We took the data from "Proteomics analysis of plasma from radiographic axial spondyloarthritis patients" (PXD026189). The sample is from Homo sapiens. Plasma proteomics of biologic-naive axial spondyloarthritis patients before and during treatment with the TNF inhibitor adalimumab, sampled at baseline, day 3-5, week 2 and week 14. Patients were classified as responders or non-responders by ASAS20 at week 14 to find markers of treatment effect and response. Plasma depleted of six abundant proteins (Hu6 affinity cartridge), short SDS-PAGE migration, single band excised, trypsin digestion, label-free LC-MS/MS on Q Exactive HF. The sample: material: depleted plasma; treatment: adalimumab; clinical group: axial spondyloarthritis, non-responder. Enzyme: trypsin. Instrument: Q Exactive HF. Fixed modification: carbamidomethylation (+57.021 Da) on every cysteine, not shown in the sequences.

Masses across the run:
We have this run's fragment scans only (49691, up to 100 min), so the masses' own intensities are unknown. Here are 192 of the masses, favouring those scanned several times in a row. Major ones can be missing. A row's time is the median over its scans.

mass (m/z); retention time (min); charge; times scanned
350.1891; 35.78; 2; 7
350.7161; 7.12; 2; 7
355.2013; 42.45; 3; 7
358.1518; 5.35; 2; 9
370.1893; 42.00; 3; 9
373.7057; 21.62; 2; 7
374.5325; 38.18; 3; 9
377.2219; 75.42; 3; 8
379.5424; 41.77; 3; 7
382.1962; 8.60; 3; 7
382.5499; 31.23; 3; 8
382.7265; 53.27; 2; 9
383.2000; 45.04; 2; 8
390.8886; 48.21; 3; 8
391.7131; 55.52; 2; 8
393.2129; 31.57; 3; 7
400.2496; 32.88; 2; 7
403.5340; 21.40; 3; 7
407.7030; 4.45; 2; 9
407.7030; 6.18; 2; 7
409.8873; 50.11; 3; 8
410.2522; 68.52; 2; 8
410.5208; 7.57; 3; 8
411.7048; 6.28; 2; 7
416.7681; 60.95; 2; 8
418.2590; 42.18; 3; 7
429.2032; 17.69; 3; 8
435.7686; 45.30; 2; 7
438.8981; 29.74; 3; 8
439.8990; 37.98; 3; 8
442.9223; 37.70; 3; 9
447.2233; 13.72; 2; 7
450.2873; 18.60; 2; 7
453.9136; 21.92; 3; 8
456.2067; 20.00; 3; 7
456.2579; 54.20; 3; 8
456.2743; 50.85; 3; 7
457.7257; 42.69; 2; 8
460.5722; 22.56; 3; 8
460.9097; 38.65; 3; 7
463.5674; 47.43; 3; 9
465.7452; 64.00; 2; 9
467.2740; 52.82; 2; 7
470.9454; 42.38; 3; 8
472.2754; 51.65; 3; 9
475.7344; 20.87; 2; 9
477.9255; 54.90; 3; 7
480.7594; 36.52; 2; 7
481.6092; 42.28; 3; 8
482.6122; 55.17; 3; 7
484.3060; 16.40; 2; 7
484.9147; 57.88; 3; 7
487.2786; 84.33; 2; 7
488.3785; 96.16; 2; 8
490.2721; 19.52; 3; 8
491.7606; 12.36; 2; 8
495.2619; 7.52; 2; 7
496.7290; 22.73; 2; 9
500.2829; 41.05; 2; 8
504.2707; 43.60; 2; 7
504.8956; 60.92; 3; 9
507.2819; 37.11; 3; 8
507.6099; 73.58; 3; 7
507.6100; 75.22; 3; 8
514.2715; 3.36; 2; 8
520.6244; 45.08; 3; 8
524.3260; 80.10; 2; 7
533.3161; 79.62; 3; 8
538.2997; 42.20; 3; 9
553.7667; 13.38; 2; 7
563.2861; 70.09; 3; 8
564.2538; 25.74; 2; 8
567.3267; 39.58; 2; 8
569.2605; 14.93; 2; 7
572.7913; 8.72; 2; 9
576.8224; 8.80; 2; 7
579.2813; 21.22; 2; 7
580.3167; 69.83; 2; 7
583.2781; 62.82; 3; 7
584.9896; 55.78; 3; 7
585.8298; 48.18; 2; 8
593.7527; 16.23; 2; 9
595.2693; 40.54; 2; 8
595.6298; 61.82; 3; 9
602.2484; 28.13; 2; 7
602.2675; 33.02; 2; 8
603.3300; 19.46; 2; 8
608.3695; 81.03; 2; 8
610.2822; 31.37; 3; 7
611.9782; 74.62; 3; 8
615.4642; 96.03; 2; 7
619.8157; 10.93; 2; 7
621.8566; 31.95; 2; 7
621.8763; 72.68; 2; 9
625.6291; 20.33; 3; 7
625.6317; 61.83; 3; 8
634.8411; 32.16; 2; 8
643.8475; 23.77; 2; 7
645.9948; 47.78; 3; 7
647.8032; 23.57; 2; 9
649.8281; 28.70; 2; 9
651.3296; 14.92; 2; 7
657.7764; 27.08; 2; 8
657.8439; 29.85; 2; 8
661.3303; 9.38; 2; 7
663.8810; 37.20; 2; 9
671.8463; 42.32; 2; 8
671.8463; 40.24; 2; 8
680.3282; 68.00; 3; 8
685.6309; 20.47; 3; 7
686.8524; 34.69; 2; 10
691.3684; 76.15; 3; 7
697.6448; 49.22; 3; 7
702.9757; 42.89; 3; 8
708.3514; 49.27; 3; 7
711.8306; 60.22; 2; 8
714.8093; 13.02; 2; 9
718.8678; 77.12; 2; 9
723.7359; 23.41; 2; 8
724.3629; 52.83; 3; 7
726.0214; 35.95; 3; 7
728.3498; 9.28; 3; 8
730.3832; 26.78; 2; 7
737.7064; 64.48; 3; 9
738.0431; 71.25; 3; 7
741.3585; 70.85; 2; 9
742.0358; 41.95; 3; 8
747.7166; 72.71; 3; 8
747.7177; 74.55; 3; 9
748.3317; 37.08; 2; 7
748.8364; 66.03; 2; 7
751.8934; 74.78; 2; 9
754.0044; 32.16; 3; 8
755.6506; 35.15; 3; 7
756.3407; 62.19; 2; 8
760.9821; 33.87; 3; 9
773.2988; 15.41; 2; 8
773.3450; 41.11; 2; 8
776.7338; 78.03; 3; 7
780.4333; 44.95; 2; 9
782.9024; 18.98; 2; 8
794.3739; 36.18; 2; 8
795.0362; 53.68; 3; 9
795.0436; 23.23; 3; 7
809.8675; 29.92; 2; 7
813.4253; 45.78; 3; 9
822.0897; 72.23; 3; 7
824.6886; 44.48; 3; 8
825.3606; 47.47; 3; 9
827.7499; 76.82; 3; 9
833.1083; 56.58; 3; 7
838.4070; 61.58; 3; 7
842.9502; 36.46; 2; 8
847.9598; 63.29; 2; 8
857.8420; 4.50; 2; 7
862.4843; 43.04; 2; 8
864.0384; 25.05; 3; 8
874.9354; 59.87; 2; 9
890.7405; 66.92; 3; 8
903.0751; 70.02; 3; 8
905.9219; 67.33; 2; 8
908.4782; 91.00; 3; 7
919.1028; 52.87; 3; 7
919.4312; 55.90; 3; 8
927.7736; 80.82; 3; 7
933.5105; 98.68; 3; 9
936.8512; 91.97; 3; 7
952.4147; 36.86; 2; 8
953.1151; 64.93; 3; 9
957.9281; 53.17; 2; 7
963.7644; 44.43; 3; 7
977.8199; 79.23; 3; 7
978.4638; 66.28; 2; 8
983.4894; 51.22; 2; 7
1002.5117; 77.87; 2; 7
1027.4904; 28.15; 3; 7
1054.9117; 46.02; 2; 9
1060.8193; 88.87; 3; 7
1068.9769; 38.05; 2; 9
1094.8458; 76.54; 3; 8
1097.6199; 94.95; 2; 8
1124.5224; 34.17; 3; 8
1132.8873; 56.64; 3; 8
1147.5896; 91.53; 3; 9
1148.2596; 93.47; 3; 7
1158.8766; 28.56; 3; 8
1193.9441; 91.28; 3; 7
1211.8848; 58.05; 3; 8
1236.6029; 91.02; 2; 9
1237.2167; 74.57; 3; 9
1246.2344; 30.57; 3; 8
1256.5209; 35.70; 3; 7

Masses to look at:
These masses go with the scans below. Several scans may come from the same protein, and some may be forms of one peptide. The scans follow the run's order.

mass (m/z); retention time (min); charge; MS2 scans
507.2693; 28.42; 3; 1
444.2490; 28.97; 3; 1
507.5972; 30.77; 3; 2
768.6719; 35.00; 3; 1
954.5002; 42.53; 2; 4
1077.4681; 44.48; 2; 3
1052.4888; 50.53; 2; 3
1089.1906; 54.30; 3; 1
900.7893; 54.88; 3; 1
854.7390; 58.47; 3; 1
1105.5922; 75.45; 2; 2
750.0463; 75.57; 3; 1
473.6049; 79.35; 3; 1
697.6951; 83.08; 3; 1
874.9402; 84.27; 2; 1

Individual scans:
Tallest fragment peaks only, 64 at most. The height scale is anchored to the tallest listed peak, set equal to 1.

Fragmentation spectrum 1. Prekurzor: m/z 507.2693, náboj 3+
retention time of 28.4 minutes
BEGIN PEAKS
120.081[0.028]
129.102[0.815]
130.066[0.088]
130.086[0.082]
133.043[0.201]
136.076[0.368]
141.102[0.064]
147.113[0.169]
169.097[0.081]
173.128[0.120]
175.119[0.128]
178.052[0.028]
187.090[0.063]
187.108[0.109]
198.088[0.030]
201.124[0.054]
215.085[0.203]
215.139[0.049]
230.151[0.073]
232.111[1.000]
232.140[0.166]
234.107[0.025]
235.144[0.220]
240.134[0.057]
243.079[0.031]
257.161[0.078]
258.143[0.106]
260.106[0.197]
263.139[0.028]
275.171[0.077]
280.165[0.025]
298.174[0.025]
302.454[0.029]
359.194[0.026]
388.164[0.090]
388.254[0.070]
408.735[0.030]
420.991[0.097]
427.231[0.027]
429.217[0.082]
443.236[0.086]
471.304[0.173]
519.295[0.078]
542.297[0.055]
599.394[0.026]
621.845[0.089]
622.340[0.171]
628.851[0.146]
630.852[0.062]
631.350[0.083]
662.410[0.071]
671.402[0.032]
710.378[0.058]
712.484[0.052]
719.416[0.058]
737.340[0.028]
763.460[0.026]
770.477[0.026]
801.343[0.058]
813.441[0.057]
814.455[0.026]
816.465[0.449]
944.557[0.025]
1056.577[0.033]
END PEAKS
Peak assignments:
147.113  y1 +K
275.171  y2 +Q
388.254  y3 +I
519.295  y4 +M
719.416  y6 +SL
816.465  y7 +P
408.735  y7(2+)
944.557  y8 +K
630.852  y11(2+) +QST
260.106  b2 +CV
388.164  b3 +Q
129.102  y1-H2O
130.086  y1-NH3
257.161  y2-H2O
258.143  y2-NH3
621.845  y11-H2O(2+)
622.340  y11-NH3(2+)
133.043  a1
232.111  a2
173.128  int SL-CO
201.124  int SL
230.151  int TK
280.165  int PSL-H2O
298.174  int PSL
429.217  int PSLM
542.297  int PSLMI
631.350  y11(2+) iso1
Suggested sequence: CVQSTKPSLMIQK - 99%
Source protein: Apolipoprotein B-100 (APOB, P04114)
Likely co-fragmented peptide: VYSLNDDLKPAKR, charge 3, m/z 506.95; its peaks: y1 175.119, b2 263.139, y4 471.304, y5 599.394, y6 712.484, y9 1056.577

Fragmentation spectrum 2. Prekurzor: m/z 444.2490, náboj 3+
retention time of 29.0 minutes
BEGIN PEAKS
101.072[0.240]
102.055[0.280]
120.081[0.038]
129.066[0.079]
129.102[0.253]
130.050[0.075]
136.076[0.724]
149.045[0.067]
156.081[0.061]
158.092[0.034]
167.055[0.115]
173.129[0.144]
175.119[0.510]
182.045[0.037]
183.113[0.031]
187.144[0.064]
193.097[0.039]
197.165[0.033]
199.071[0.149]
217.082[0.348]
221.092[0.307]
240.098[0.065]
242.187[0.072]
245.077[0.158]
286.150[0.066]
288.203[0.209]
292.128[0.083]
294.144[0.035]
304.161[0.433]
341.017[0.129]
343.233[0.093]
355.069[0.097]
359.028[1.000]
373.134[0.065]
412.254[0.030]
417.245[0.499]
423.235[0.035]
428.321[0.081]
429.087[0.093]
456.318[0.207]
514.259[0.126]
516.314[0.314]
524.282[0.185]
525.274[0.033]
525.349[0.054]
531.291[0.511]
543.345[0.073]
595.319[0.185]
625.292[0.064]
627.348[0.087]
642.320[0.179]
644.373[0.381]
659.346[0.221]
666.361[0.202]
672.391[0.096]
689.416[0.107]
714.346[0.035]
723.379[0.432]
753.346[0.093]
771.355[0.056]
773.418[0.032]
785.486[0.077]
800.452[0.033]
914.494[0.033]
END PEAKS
Peak assignments:
175.119  y1 +R
304.161  y2 +Q(+0.98)
417.245  y3 +I
531.291  y4 +N
659.346  y5 +Q
242.187  b2 +KL
343.233  b3 +T
456.318  b4 +I
543.345  b5 +S
672.391  b6 +E
800.452  b7 +Q
914.494  b8 +N
158.092  y1-NH3
286.150  y2-H2O
514.259  y4-NH3
642.320  y5-NH3
771.355  y6-NH3
428.321  a4
101.072  Q immonium
102.055  E immonium
Suggested sequence: KLTISEQNIQ(+0.98)R - 99%
Source protein: Apolipoprotein B-100 (APOB, P04114)

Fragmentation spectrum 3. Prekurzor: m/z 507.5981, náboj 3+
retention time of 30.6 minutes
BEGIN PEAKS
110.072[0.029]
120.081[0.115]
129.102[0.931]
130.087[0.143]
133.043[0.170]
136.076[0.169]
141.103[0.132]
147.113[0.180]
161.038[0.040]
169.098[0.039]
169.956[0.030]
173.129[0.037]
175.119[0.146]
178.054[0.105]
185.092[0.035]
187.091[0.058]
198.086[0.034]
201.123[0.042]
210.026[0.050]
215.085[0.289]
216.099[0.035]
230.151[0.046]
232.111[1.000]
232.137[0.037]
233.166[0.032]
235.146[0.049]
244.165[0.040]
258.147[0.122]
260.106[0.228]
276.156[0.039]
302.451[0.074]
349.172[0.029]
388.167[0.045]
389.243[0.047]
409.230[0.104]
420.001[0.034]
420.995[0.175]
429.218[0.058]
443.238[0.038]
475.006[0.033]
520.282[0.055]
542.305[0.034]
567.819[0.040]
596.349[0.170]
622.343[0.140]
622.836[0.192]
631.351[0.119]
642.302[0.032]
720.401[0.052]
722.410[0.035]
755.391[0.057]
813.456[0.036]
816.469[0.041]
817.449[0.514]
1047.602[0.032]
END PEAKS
Relative to scan 1, the neutral mass is about 0.99 Da heavier. Shared peaks include that scan's b2, b3 and y1. Shifted by that mass: scan 1's y2 to 276.156, y3 to 389.243, y4 to 520.282, y6 to 720.401, y7 to 817.449.
Peak assignments:
147.113  y1 +K
276.156  y2 +Q(+0.98)
389.243  y3 +I
520.282  y4 +M
720.401  y6 +SL
817.449  y7 +P
409.230  y7(2+)
631.351  y11(2+)
260.106  b2 +CV
388.167  b3 +Q
129.102  y1-H2O
130.087  y1-NH3
258.147  y2-H2O
622.343  y11-H2O(2+)
622.836  y11-NH3(2+)
133.043  a1
232.111  a2
173.129  int SL-CO
185.092  int PS
198.086  int QS-H2O
201.123  int SL
216.099  int QS
230.151  int TK
429.218  int PSLM
542.305  int PSLMI
Suggested sequence: CVQSTKPSLMIQ(+0.98)K - 99%
Source protein: Apolipoprotein B-100 (APOB, P04114)

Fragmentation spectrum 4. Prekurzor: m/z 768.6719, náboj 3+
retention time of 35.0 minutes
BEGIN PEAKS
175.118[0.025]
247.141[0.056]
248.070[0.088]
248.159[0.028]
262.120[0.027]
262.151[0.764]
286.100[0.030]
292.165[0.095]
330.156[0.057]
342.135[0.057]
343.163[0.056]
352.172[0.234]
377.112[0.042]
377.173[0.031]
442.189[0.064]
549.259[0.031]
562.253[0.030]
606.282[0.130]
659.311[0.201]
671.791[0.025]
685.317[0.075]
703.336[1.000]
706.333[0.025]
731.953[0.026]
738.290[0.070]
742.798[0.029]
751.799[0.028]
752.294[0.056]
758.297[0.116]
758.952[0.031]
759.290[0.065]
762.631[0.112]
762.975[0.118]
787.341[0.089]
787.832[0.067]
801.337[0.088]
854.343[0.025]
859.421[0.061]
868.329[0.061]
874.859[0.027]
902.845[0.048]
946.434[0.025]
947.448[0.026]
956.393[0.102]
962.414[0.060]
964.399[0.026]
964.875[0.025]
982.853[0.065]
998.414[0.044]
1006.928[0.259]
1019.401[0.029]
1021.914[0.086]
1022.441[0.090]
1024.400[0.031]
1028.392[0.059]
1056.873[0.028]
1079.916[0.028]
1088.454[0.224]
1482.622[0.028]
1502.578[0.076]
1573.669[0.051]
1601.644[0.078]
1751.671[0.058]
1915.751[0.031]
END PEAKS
Peak assignments:
175.118  y1 +R
262.151  y2 +S
377.173  y3 +D
549.259  y5 +TA
606.282  y6 +G
703.336  y7 +P
352.172  y7(2+)
859.421  y9 +GV
946.434  y10 +S
671.791  y14(2+)
874.859  y17(2+) +NYE
956.393  y18(2+) +Y
1006.928  y19(2+) +T
1088.454  y20(2+) +Y
292.165  b2 +KY
962.414  b7
1502.578  b13
751.799  b13(2+)
1601.644  b14 +V
801.337  b14(2+)
964.399  b18(2+)
1021.914  b19(2+) +D
685.317  y7-H2O
343.163  y7-H2O(2+)
998.414  y19-NH3(2+)
1079.916  y20-NH3(2+)
742.798  b13-H2O(2+)
1573.669  a14
442.189  int PGTAD
Suggested sequence: KYTYNYEAESSSGVPGTADSR, carrying a sodium ion in place of a proton (+21.982 Da) at an undetermined site - 90%
Source protein: Apolipoprotein B-100 (APOB, P04114)

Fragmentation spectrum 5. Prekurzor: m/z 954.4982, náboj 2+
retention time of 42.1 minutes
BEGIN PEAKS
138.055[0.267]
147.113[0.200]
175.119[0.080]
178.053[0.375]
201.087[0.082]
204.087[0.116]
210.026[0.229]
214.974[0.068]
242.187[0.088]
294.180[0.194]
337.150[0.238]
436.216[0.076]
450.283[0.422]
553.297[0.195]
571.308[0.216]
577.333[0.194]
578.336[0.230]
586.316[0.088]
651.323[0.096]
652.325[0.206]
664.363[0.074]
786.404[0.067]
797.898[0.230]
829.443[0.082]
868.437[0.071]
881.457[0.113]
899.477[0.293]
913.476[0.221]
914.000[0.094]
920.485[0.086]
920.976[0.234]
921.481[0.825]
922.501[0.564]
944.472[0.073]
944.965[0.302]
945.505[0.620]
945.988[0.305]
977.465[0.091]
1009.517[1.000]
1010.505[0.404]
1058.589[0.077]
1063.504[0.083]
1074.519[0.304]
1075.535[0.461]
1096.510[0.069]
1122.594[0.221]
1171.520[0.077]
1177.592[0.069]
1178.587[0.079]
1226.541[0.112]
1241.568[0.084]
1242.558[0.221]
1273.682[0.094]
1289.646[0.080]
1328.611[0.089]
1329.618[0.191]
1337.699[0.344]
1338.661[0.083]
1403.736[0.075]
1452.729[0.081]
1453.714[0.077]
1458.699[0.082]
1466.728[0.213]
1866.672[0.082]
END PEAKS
Peak assignments:
147.113  y1 +K
450.283  y3 +FR
1009.517  y8
1122.594  y9 +L
1337.699  y11 +SQ
1466.728  y12 +E
201.087  b2 +EA
571.308  b5 +LKE
786.404  b7 +SQ
899.477  b8 +L
1458.699  b13
881.457  b15(2+) +FR
1273.682  y11-CH4SO
553.297  b5-H2O
922.501  parent-CH4SO(2+)
945.505  parent-H2O(2+)
945.988  parent-NH3(2+)
Suggested sequence: EALKESQLPTVM(+15.99)DFRK - 90%
Source protein: Apolipoprotein B-100 (APOB, P04114)

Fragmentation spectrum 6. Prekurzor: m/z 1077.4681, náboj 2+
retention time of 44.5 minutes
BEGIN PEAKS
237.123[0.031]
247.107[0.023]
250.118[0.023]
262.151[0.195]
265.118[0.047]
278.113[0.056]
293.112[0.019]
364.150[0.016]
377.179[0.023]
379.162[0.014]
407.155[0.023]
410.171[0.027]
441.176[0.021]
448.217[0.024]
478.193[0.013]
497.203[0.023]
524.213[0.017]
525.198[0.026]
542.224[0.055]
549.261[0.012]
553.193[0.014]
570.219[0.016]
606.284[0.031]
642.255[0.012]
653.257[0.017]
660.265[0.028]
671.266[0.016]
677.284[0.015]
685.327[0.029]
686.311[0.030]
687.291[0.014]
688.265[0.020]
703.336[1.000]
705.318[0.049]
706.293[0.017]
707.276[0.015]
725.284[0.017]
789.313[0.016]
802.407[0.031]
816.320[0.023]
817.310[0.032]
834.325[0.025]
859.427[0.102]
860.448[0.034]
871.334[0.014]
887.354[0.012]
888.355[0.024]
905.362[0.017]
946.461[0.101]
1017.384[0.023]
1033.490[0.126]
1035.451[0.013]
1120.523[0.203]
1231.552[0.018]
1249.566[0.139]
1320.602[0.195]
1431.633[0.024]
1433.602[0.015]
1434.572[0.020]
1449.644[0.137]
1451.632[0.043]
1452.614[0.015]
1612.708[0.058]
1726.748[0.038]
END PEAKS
Relative to scan 4, this peptide measures about 150.07 Da lighter. Recurring here: that scan's y2, y3, y5, y6, y7 and y9.
Peak assignments:
262.151  y2 +SR
377.179  y3 +D
448.217  y4 +A
549.261  y5 +T
606.284  y6 +G
703.336  y7 +P
802.407  y8 +V
859.427  y9 +G
946.461  y10 +S
1033.490  y11 +S
1120.523  y12 +S
1249.566  y13 +E
1320.602  y14 +A
1449.644  y15 +E
1612.708  y16 +Y
1726.748  y17 +N
265.118  b2 +YT
542.224  b4 +YN
834.325  b6 +YE
905.362  b7 +A
685.327  y7-H2O
686.311  y7-NH3
1231.552  y13-H2O
1431.633  y15-H2O
247.107  b2-H2O
410.171  b3-H2O
524.213  b4-H2O
525.198  b4-NH3
688.265  b5-NH3
816.320  b6-H2O
817.310  b6-NH3
887.354  b7-H2O
1017.384  b8-NH3
1434.572  b13-NH3
237.123  a2
250.118  int YN-CO
278.113  int YN
293.112  int YE
364.150  int YEA
379.162  int TYN
407.155  int NYE
441.176  int YNY
478.193  int NYEA
570.219  int YNYE
Suggested sequence: YTYNYEAESSSGVPGTADSR - 99%
Source protein: Apolipoprotein B-100 (APOB, P04114)

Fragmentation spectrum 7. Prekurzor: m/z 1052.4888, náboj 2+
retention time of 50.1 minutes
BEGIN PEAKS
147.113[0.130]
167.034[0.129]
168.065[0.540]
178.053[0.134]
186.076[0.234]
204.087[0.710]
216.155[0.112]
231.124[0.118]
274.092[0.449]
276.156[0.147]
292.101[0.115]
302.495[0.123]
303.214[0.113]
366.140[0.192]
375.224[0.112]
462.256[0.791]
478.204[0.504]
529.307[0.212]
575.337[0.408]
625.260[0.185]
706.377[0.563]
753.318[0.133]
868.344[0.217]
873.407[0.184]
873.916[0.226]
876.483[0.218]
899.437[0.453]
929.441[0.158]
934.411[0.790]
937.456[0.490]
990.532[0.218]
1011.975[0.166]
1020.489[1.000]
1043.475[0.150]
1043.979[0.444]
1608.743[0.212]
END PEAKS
Peak assignments:
147.113  y1 +K
276.156  y2 +E
375.224  y3 +V
462.256  y4 +S
575.337  y5 +L
706.377  y6 +M
876.483  y8 +GI
990.532  y9 +N
1608.743  y14
873.407  y15(2+) +H
937.456  y16(2+) +K
625.260  b5
753.318  b6 +Q
868.344  b7 +D
478.204  b4-H2O
1020.489  parent-CH4SO(2+)
1043.475  parent-H2O(2+)
1043.979  parent-NH3(2+)
Suggested sequence: DDKHEQDM(+15.99)VNGIMLSVEK - 99%
Source protein: Apolipoprotein B-100 (APOB, P04114)

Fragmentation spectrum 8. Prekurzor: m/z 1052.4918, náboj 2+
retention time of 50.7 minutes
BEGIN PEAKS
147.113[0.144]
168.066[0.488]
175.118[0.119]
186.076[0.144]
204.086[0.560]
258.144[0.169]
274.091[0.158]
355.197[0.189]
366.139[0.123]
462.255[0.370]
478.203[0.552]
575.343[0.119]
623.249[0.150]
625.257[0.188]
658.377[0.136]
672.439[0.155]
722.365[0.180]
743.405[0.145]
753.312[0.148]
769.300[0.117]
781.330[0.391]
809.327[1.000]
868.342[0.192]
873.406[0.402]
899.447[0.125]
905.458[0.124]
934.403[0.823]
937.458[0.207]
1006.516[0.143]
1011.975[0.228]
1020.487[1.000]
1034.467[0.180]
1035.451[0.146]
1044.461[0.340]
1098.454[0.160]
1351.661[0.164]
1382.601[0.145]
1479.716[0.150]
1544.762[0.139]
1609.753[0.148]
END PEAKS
Same precursor as scan 7. A modification may sit on another residue here, which would move the fragments between the two sites. The peaks in common include that scan's b5, b6, b7, y1, y4, y5, y15(2+) and y16(2+).
Peak assignments:
147.113  y1 +K
462.255  y4 +SVE
575.343  y5 +L
722.365  y6 +M(+15.99)
1006.516  y9 +NGI
1351.661  y12 +DMV
1479.716  y13 +Q
873.406  y15(2+) +HE
937.458  y16(2+) +K
625.257  b5
753.312  b6 +Q
868.342  b7 +D
1098.454  b9 +MV
1382.601  b12 +NGI
258.144  y2-H2O
658.377  y6-CH4SO
1544.762  y14-CH4SO
905.458  y16-CH4SO(2+)
478.203  b4-H2O
1020.487  parent-CH4SO(2+)
Suggested sequence: DDKHEQDMVNGIM(+15.99)LSVEK - 99%
Source protein: Apolipoprotein B-100 (APOB, P04114)

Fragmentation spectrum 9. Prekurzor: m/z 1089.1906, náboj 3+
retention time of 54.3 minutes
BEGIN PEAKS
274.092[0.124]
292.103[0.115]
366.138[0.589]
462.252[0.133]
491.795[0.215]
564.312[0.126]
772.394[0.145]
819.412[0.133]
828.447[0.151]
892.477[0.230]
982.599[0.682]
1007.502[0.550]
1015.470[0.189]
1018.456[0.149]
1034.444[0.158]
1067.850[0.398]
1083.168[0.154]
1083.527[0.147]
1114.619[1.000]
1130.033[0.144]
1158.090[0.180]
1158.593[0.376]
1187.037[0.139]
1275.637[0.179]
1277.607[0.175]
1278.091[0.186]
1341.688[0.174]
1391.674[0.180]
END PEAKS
Peak assignments:
462.252  y4
892.477  y8
1007.502  y9 +N(+0.98)
1277.607  y22(2+)
564.312  b5
1275.637  b11
1187.037  b20(2+)
819.412  b14-H2O(2+)
1083.168  parent-NH3(3+)
Suggested sequence: VLVDHFGYTKDDKHEQDMVN(+0.98)GIM(+15.99)LSVEK selected as M+1 - 60%
Source protein: Apolipoprotein B-100 (APOB, P04114), if the peptide is right

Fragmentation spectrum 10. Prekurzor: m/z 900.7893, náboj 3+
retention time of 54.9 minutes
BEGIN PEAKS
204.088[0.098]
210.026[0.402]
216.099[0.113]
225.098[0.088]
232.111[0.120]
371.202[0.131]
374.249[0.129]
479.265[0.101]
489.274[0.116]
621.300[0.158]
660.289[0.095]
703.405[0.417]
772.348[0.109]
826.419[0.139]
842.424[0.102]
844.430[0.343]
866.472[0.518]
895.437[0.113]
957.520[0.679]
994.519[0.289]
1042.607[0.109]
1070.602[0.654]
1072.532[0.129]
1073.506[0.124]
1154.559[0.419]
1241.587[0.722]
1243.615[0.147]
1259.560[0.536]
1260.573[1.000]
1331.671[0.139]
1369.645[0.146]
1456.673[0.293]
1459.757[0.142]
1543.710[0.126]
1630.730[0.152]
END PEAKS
Peak assignments:
374.249  y3 +AKR
489.274  y4 +D
703.405  y6 +TL
866.472  y7 +Y
994.519  y8 +Q
1154.559  y9 +C
1241.587  y10 +S
621.300  y10(2+)
1369.645  y11 +Q
1456.673  y12 +S
1543.710  y13 +S
772.348  y13(2+)
1630.730  y14 +S
844.430  b8
957.520  b9 +L
479.265  b9(2+)
1070.602  b10 +I
1459.757  b14
826.419  b8-H2O
1042.607  a10
216.099  int SQ
Suggested sequence: GMTRPLSTLISSSQSCQYTLDAKR - 99%
Source protein: Apolipoprotein B-100 (APOB, P04114)

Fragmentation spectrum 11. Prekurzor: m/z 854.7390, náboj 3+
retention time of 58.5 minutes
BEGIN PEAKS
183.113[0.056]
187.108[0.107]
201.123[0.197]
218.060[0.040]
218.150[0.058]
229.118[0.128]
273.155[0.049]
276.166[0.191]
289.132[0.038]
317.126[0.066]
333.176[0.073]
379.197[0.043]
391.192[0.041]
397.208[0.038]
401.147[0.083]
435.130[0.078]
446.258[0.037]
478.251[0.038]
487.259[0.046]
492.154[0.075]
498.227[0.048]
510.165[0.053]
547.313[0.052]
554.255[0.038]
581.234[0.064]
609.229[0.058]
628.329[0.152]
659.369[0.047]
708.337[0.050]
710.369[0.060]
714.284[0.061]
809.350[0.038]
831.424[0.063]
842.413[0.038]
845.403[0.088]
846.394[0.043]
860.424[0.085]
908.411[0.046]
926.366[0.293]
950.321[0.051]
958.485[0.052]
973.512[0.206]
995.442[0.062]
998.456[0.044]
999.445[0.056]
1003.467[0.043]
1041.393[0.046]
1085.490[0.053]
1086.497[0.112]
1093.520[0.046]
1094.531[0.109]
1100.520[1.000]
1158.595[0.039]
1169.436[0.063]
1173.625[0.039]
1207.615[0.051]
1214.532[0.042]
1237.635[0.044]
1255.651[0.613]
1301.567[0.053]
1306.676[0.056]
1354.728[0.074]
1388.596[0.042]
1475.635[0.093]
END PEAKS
Peak assignments:
218.150  y2 +AK
333.176  y3 +D
446.258  y4 +L
547.313  y5 +T
710.369  y6 +Y
998.456  y8 +CQ
1085.490  y9 +S
1214.532  y10 +Q(+0.98)
1301.567  y11 +S
1388.596  y12 +S
1475.635  y13 +S
860.424  b8
973.512  b9 +L
487.259  b9(2+)
1173.625  b11 +IS
201.123  y2-NH3
842.413  b8-H2O
478.251  b9-H2O(2+)
999.445  b18-NH3(2+)
1086.497  y9 iso1
Suggested sequence: GM(+15.99)TRPLSTLISSSQ(+0.98)SCQYTLDAK selected as M+1 - 85%
Source protein: Apolipoprotein B-100 (APOB, P04114)

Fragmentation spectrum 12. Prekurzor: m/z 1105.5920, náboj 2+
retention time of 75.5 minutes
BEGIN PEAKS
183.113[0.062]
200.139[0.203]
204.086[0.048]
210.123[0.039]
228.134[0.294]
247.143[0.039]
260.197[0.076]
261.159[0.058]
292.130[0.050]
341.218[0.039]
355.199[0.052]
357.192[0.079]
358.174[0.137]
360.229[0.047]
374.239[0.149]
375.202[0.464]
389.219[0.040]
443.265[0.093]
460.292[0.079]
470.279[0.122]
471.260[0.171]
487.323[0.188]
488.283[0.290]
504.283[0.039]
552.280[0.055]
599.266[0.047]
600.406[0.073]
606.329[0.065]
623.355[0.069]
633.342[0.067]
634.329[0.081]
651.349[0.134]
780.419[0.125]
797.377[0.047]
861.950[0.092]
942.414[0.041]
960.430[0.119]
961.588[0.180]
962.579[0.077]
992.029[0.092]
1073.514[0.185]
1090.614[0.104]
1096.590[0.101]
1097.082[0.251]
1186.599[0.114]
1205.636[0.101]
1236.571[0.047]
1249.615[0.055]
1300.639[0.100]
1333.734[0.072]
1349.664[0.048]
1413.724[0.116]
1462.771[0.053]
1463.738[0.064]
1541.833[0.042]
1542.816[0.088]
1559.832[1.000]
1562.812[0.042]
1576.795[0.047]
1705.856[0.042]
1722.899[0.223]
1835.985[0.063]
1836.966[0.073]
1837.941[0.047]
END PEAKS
Peak assignments:
260.197  y2 +IK
374.239  y3 +N
487.323  y4 +L
600.406  y5 +I
1090.614  y9
1205.636  y10 +D
1333.734  y11 +K
1462.771  y12 +E
1559.832  y13 +P
780.419  y13(2+)
1722.899  y14 +Y
861.950  y14(2+)
1835.985  y15 +L
992.029  y16(2+) +F
228.134  b2 +QV
375.202  b3 +F
488.283  b4 +L
651.349  b5 +Y
1249.615  b10
1541.833  y13-H2O
1542.816  y13-NH3
210.123  b2-H2O
357.192  b3-H2O
358.174  b3-NH3
470.279  b4-H2O
471.260  b4-NH3
633.342  b5-H2O
634.329  b5-NH3
552.280  b9-NH3(2+)
797.377  b13-NH3(2+)
1705.856  b14-H2O
200.139  a2
460.292  a4
623.355  a5
1096.590  parent-H2O(2+)
1097.082  parent-NH3(2+)
247.143  int VF
261.159  int FL
341.218  int ILN
355.199  int PEK
360.229  int VFL
504.283  int YILN
599.266  int PEKDE
Suggested sequence: QVFLYPEKDEPTYILNIK - 99%
Source protein: Apolipoprotein B-100 (APOB, P04114)

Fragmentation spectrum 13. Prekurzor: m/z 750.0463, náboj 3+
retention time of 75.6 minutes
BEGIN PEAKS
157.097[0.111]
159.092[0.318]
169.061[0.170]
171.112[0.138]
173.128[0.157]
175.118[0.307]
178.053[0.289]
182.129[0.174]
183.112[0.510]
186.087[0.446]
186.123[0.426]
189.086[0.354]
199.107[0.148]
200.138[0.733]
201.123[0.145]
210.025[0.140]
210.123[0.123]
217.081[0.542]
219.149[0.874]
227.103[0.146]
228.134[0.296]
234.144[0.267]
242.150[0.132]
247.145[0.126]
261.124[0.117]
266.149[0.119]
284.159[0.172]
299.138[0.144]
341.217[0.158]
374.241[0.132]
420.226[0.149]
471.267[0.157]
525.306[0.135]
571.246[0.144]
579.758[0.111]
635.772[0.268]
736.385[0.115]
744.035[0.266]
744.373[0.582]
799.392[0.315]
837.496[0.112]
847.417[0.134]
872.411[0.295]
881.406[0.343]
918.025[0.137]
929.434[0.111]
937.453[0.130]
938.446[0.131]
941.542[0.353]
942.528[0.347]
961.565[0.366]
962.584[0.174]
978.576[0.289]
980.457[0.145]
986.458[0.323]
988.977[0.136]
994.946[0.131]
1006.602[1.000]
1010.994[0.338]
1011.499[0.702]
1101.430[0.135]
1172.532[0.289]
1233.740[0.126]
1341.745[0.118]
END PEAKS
Peak assignments:
374.241  y3 +NIK
961.565  y8
799.392  y13(2+)
937.453  y15(2+) +LY
1010.994  y16(2+) +F
228.134  b2 +QV
579.758  b9(2+)
881.406  b14(2+)
210.123  b2-H2O
471.267  b4-NH3
571.246  b9-NH3(2+)
635.772  b10-NH3(2+)
872.411  b14-H2O(2+)
929.434  b15-NH3(2+)
986.458  b16-NH3(2+)
200.138  a2
744.035  parent-H2O(3+)
744.373  parent-NH3(3+)
341.217  int ILN
1011.499  y16(2+) iso1
Suggested sequence: QVFLYPEKDEPTYILNIK with a calcium ion in place of two protons (+37.947 Da); the site is not settled - 40%
Source protein: Apolipoprotein B-100 (APOB, P04114), if the peptide is right

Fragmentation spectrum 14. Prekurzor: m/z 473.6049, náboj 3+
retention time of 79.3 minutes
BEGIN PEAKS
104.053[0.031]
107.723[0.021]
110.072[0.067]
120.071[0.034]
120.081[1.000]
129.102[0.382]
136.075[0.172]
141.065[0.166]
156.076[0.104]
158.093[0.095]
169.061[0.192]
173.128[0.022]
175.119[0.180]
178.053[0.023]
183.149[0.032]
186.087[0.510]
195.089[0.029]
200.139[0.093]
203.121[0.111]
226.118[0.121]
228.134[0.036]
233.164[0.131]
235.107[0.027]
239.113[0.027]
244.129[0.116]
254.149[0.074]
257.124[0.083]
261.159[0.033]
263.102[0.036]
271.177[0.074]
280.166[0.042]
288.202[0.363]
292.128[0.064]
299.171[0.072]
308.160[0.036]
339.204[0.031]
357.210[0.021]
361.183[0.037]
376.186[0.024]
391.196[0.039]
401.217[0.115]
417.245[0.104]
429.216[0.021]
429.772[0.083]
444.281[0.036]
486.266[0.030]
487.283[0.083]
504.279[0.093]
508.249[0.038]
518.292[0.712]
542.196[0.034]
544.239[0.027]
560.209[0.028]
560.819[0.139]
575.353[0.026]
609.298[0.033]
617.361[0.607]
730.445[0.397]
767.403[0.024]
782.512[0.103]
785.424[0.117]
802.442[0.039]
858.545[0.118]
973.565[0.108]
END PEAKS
Peak assignments:
175.119  y1 +R
288.202  y2 +L
417.245  y3 +E
518.292  y4 +T
617.361  y5 +V
730.445  y6 +L
858.545  y7 +K
429.772  y7(2+)
973.565  y8 +N(+0.98)
487.283  y8(2+)
560.819  y9(2+) +F
186.087  b2 +AN
299.171  b3 +L
802.442  b7
357.210  y6-NH3(2+)
169.061  b2-NH3
429.216  b4-NH3
544.239  b5-NH3
785.424  b7-NH3
158.093  a2
271.177  a3
200.139  int NL-CO
228.134  int NL
233.164  int LF-CO
235.107  int FN(+0.98)-CO
244.129  int N(+0.98)K
261.159  int LF
263.102  int FN(+0.98)
376.186  int LFN(+0.98)
391.196  int FN(+0.98)K
504.279  int LFN(+0.98)K
120.081  F immonium
Suggested sequence: ANLFN(+0.98)KLVTELR - 99%
Source protein: Apolipoprotein B-100 (APOB, P04114)

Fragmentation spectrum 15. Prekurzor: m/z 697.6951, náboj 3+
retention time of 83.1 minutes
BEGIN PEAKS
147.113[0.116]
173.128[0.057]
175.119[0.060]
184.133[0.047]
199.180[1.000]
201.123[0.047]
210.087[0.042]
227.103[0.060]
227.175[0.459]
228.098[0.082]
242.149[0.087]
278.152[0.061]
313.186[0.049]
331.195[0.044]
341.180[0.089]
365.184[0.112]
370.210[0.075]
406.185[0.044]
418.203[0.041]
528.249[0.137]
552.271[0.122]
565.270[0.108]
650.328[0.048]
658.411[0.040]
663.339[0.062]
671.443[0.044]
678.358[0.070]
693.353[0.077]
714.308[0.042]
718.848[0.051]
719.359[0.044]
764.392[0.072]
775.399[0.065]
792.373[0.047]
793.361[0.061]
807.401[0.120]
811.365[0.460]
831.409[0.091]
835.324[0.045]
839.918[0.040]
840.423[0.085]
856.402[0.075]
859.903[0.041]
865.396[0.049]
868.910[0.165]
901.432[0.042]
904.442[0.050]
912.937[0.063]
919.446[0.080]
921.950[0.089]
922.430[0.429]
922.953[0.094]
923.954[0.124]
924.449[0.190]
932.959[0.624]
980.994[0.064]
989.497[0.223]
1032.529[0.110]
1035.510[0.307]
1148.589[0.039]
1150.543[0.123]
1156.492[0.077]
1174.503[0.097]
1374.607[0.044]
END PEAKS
Peak assignments:
147.113  y1 +K
671.443  y6
775.399  y14(2+)
839.918  y15(2+) +E
904.442  y16(2+) +E
932.959  y17(2+) +G
989.497  y18(2+) +L
227.175  b2 +IL
831.409  b15(2+)
807.401  y7-NH3
923.954  y17-H2O(2+)
924.449  y17-NH3(2+)
980.994  y18-NH3(2+)
199.180  a2
173.128  int SL-CO
201.123  int SL
242.149  int LQ
Suggested sequence: ILGEELGFASLHDLQLLGK, carrying a calcium ion in place of two protons (+37.947 Da) at an undetermined site - 40%
Source protein: Apolipoprotein B-100 (APOB, P04114), if the peptide is right

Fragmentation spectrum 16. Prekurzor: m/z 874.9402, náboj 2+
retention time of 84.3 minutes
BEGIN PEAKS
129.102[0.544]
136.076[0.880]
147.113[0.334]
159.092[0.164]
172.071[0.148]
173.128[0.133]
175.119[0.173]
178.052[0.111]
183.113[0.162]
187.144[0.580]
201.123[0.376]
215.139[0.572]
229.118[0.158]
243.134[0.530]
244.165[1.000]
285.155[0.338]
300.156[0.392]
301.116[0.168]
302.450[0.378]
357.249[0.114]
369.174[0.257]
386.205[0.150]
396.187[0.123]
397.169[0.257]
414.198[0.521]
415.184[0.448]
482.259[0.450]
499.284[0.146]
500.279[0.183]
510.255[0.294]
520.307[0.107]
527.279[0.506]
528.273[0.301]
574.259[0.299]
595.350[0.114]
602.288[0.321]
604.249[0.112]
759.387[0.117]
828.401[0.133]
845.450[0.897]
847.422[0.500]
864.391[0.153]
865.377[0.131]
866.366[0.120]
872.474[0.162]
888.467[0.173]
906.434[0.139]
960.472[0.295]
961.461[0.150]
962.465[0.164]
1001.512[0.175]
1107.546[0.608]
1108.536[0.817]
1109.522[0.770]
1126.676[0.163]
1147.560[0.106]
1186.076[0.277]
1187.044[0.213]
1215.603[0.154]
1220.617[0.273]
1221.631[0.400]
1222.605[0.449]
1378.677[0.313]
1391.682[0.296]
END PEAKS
Peak assignments:
147.113  y1 +K
244.165  y2 +P
357.249  y3 +L
520.307  y4 +Y
847.422  y7 +PN(+0.98)N(+0.98)
1109.522  y9 +FD
1222.605  y10 +I
243.134  b2 +IE
300.156  b3 +G
414.198  b4 +N
527.279  b5 +L
129.102  y1-H2O
396.187  b4-H2O
397.169  b4-NH3
510.255  b5-NH3
215.139  a2
386.205  a4
499.284  a5
285.155  int GNL
301.116  int EGN
136.076  Y immonium
Suggested sequence: IEGNLIFDPN(+0.98)N(+0.98)YLPK - 95%
Source protein: Apolipoprotein B-100 (APOB, P04114)

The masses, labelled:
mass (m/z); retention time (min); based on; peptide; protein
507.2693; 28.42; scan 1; CVQSTKPSLMIQK; APOB
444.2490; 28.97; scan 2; KLTISEQNIQ(+0.98)R; APOB
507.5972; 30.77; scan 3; CVQSTKPSLMIQ(+0.98)K; APOB
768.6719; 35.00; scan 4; KYTYNYEAESSSGVPGTADSR plus a sodium ion in place of a proton (+21.982 Da), site not determined; APOB
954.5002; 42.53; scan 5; EALKESQLPTVM(+15.99)DFRK; APOB
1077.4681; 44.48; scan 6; YTYNYEAESSSGVPGTADSR; APOB
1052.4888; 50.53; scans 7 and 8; DDKHEQDM(+15.99)VNGIMLSVEK; APOB
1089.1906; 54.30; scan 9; VLVDHFGYTKDDKHEQDMVN(+0.98)GIM(+15.99)LSVEK selected as M+1 (uncertain); APOB, if the peptide is right
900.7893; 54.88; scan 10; GMTRPLSTLISSSQSCQYTLDAKR; APOB
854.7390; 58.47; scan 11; GM(+15.99)TRPLSTLISSSQ(+0.98)SCQYTLDAK selected as M+1; APOB
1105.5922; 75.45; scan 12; QVFLYPEKDEPTYILNIK; APOB
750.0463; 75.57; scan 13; QVFLYPEKDEPTYILNIK + a calcium ion in place of two protons (+37.947 Da) (site open) (only a guess); APOB, if the peptide is right
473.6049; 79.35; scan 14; ANLFN(+0.98)KLVTELR; APOB
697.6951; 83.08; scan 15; ILGEELGFASLHDLQLLGK with a calcium ion in place of two protons (+37.947 Da) (unlocalised) (only a guess); APOB, if the peptide is right
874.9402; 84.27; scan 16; IEGNLIFDPN(+0.98)N(+0.98)YLPK; APOB

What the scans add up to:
- Scans 1, 2, 3, 4, 5, 6, 7, 8, 10, 11, 12, 14 and 16: 11 peptides of Apolipoprotein B-100 (APOB, P04114). These scans cover residues 51-71, 140-157, 230-253, 334-356, 513-525, 617-632, 655-669 and 743-760 of its 4563 residues. Scans 9, 13 and 15 may belong here too.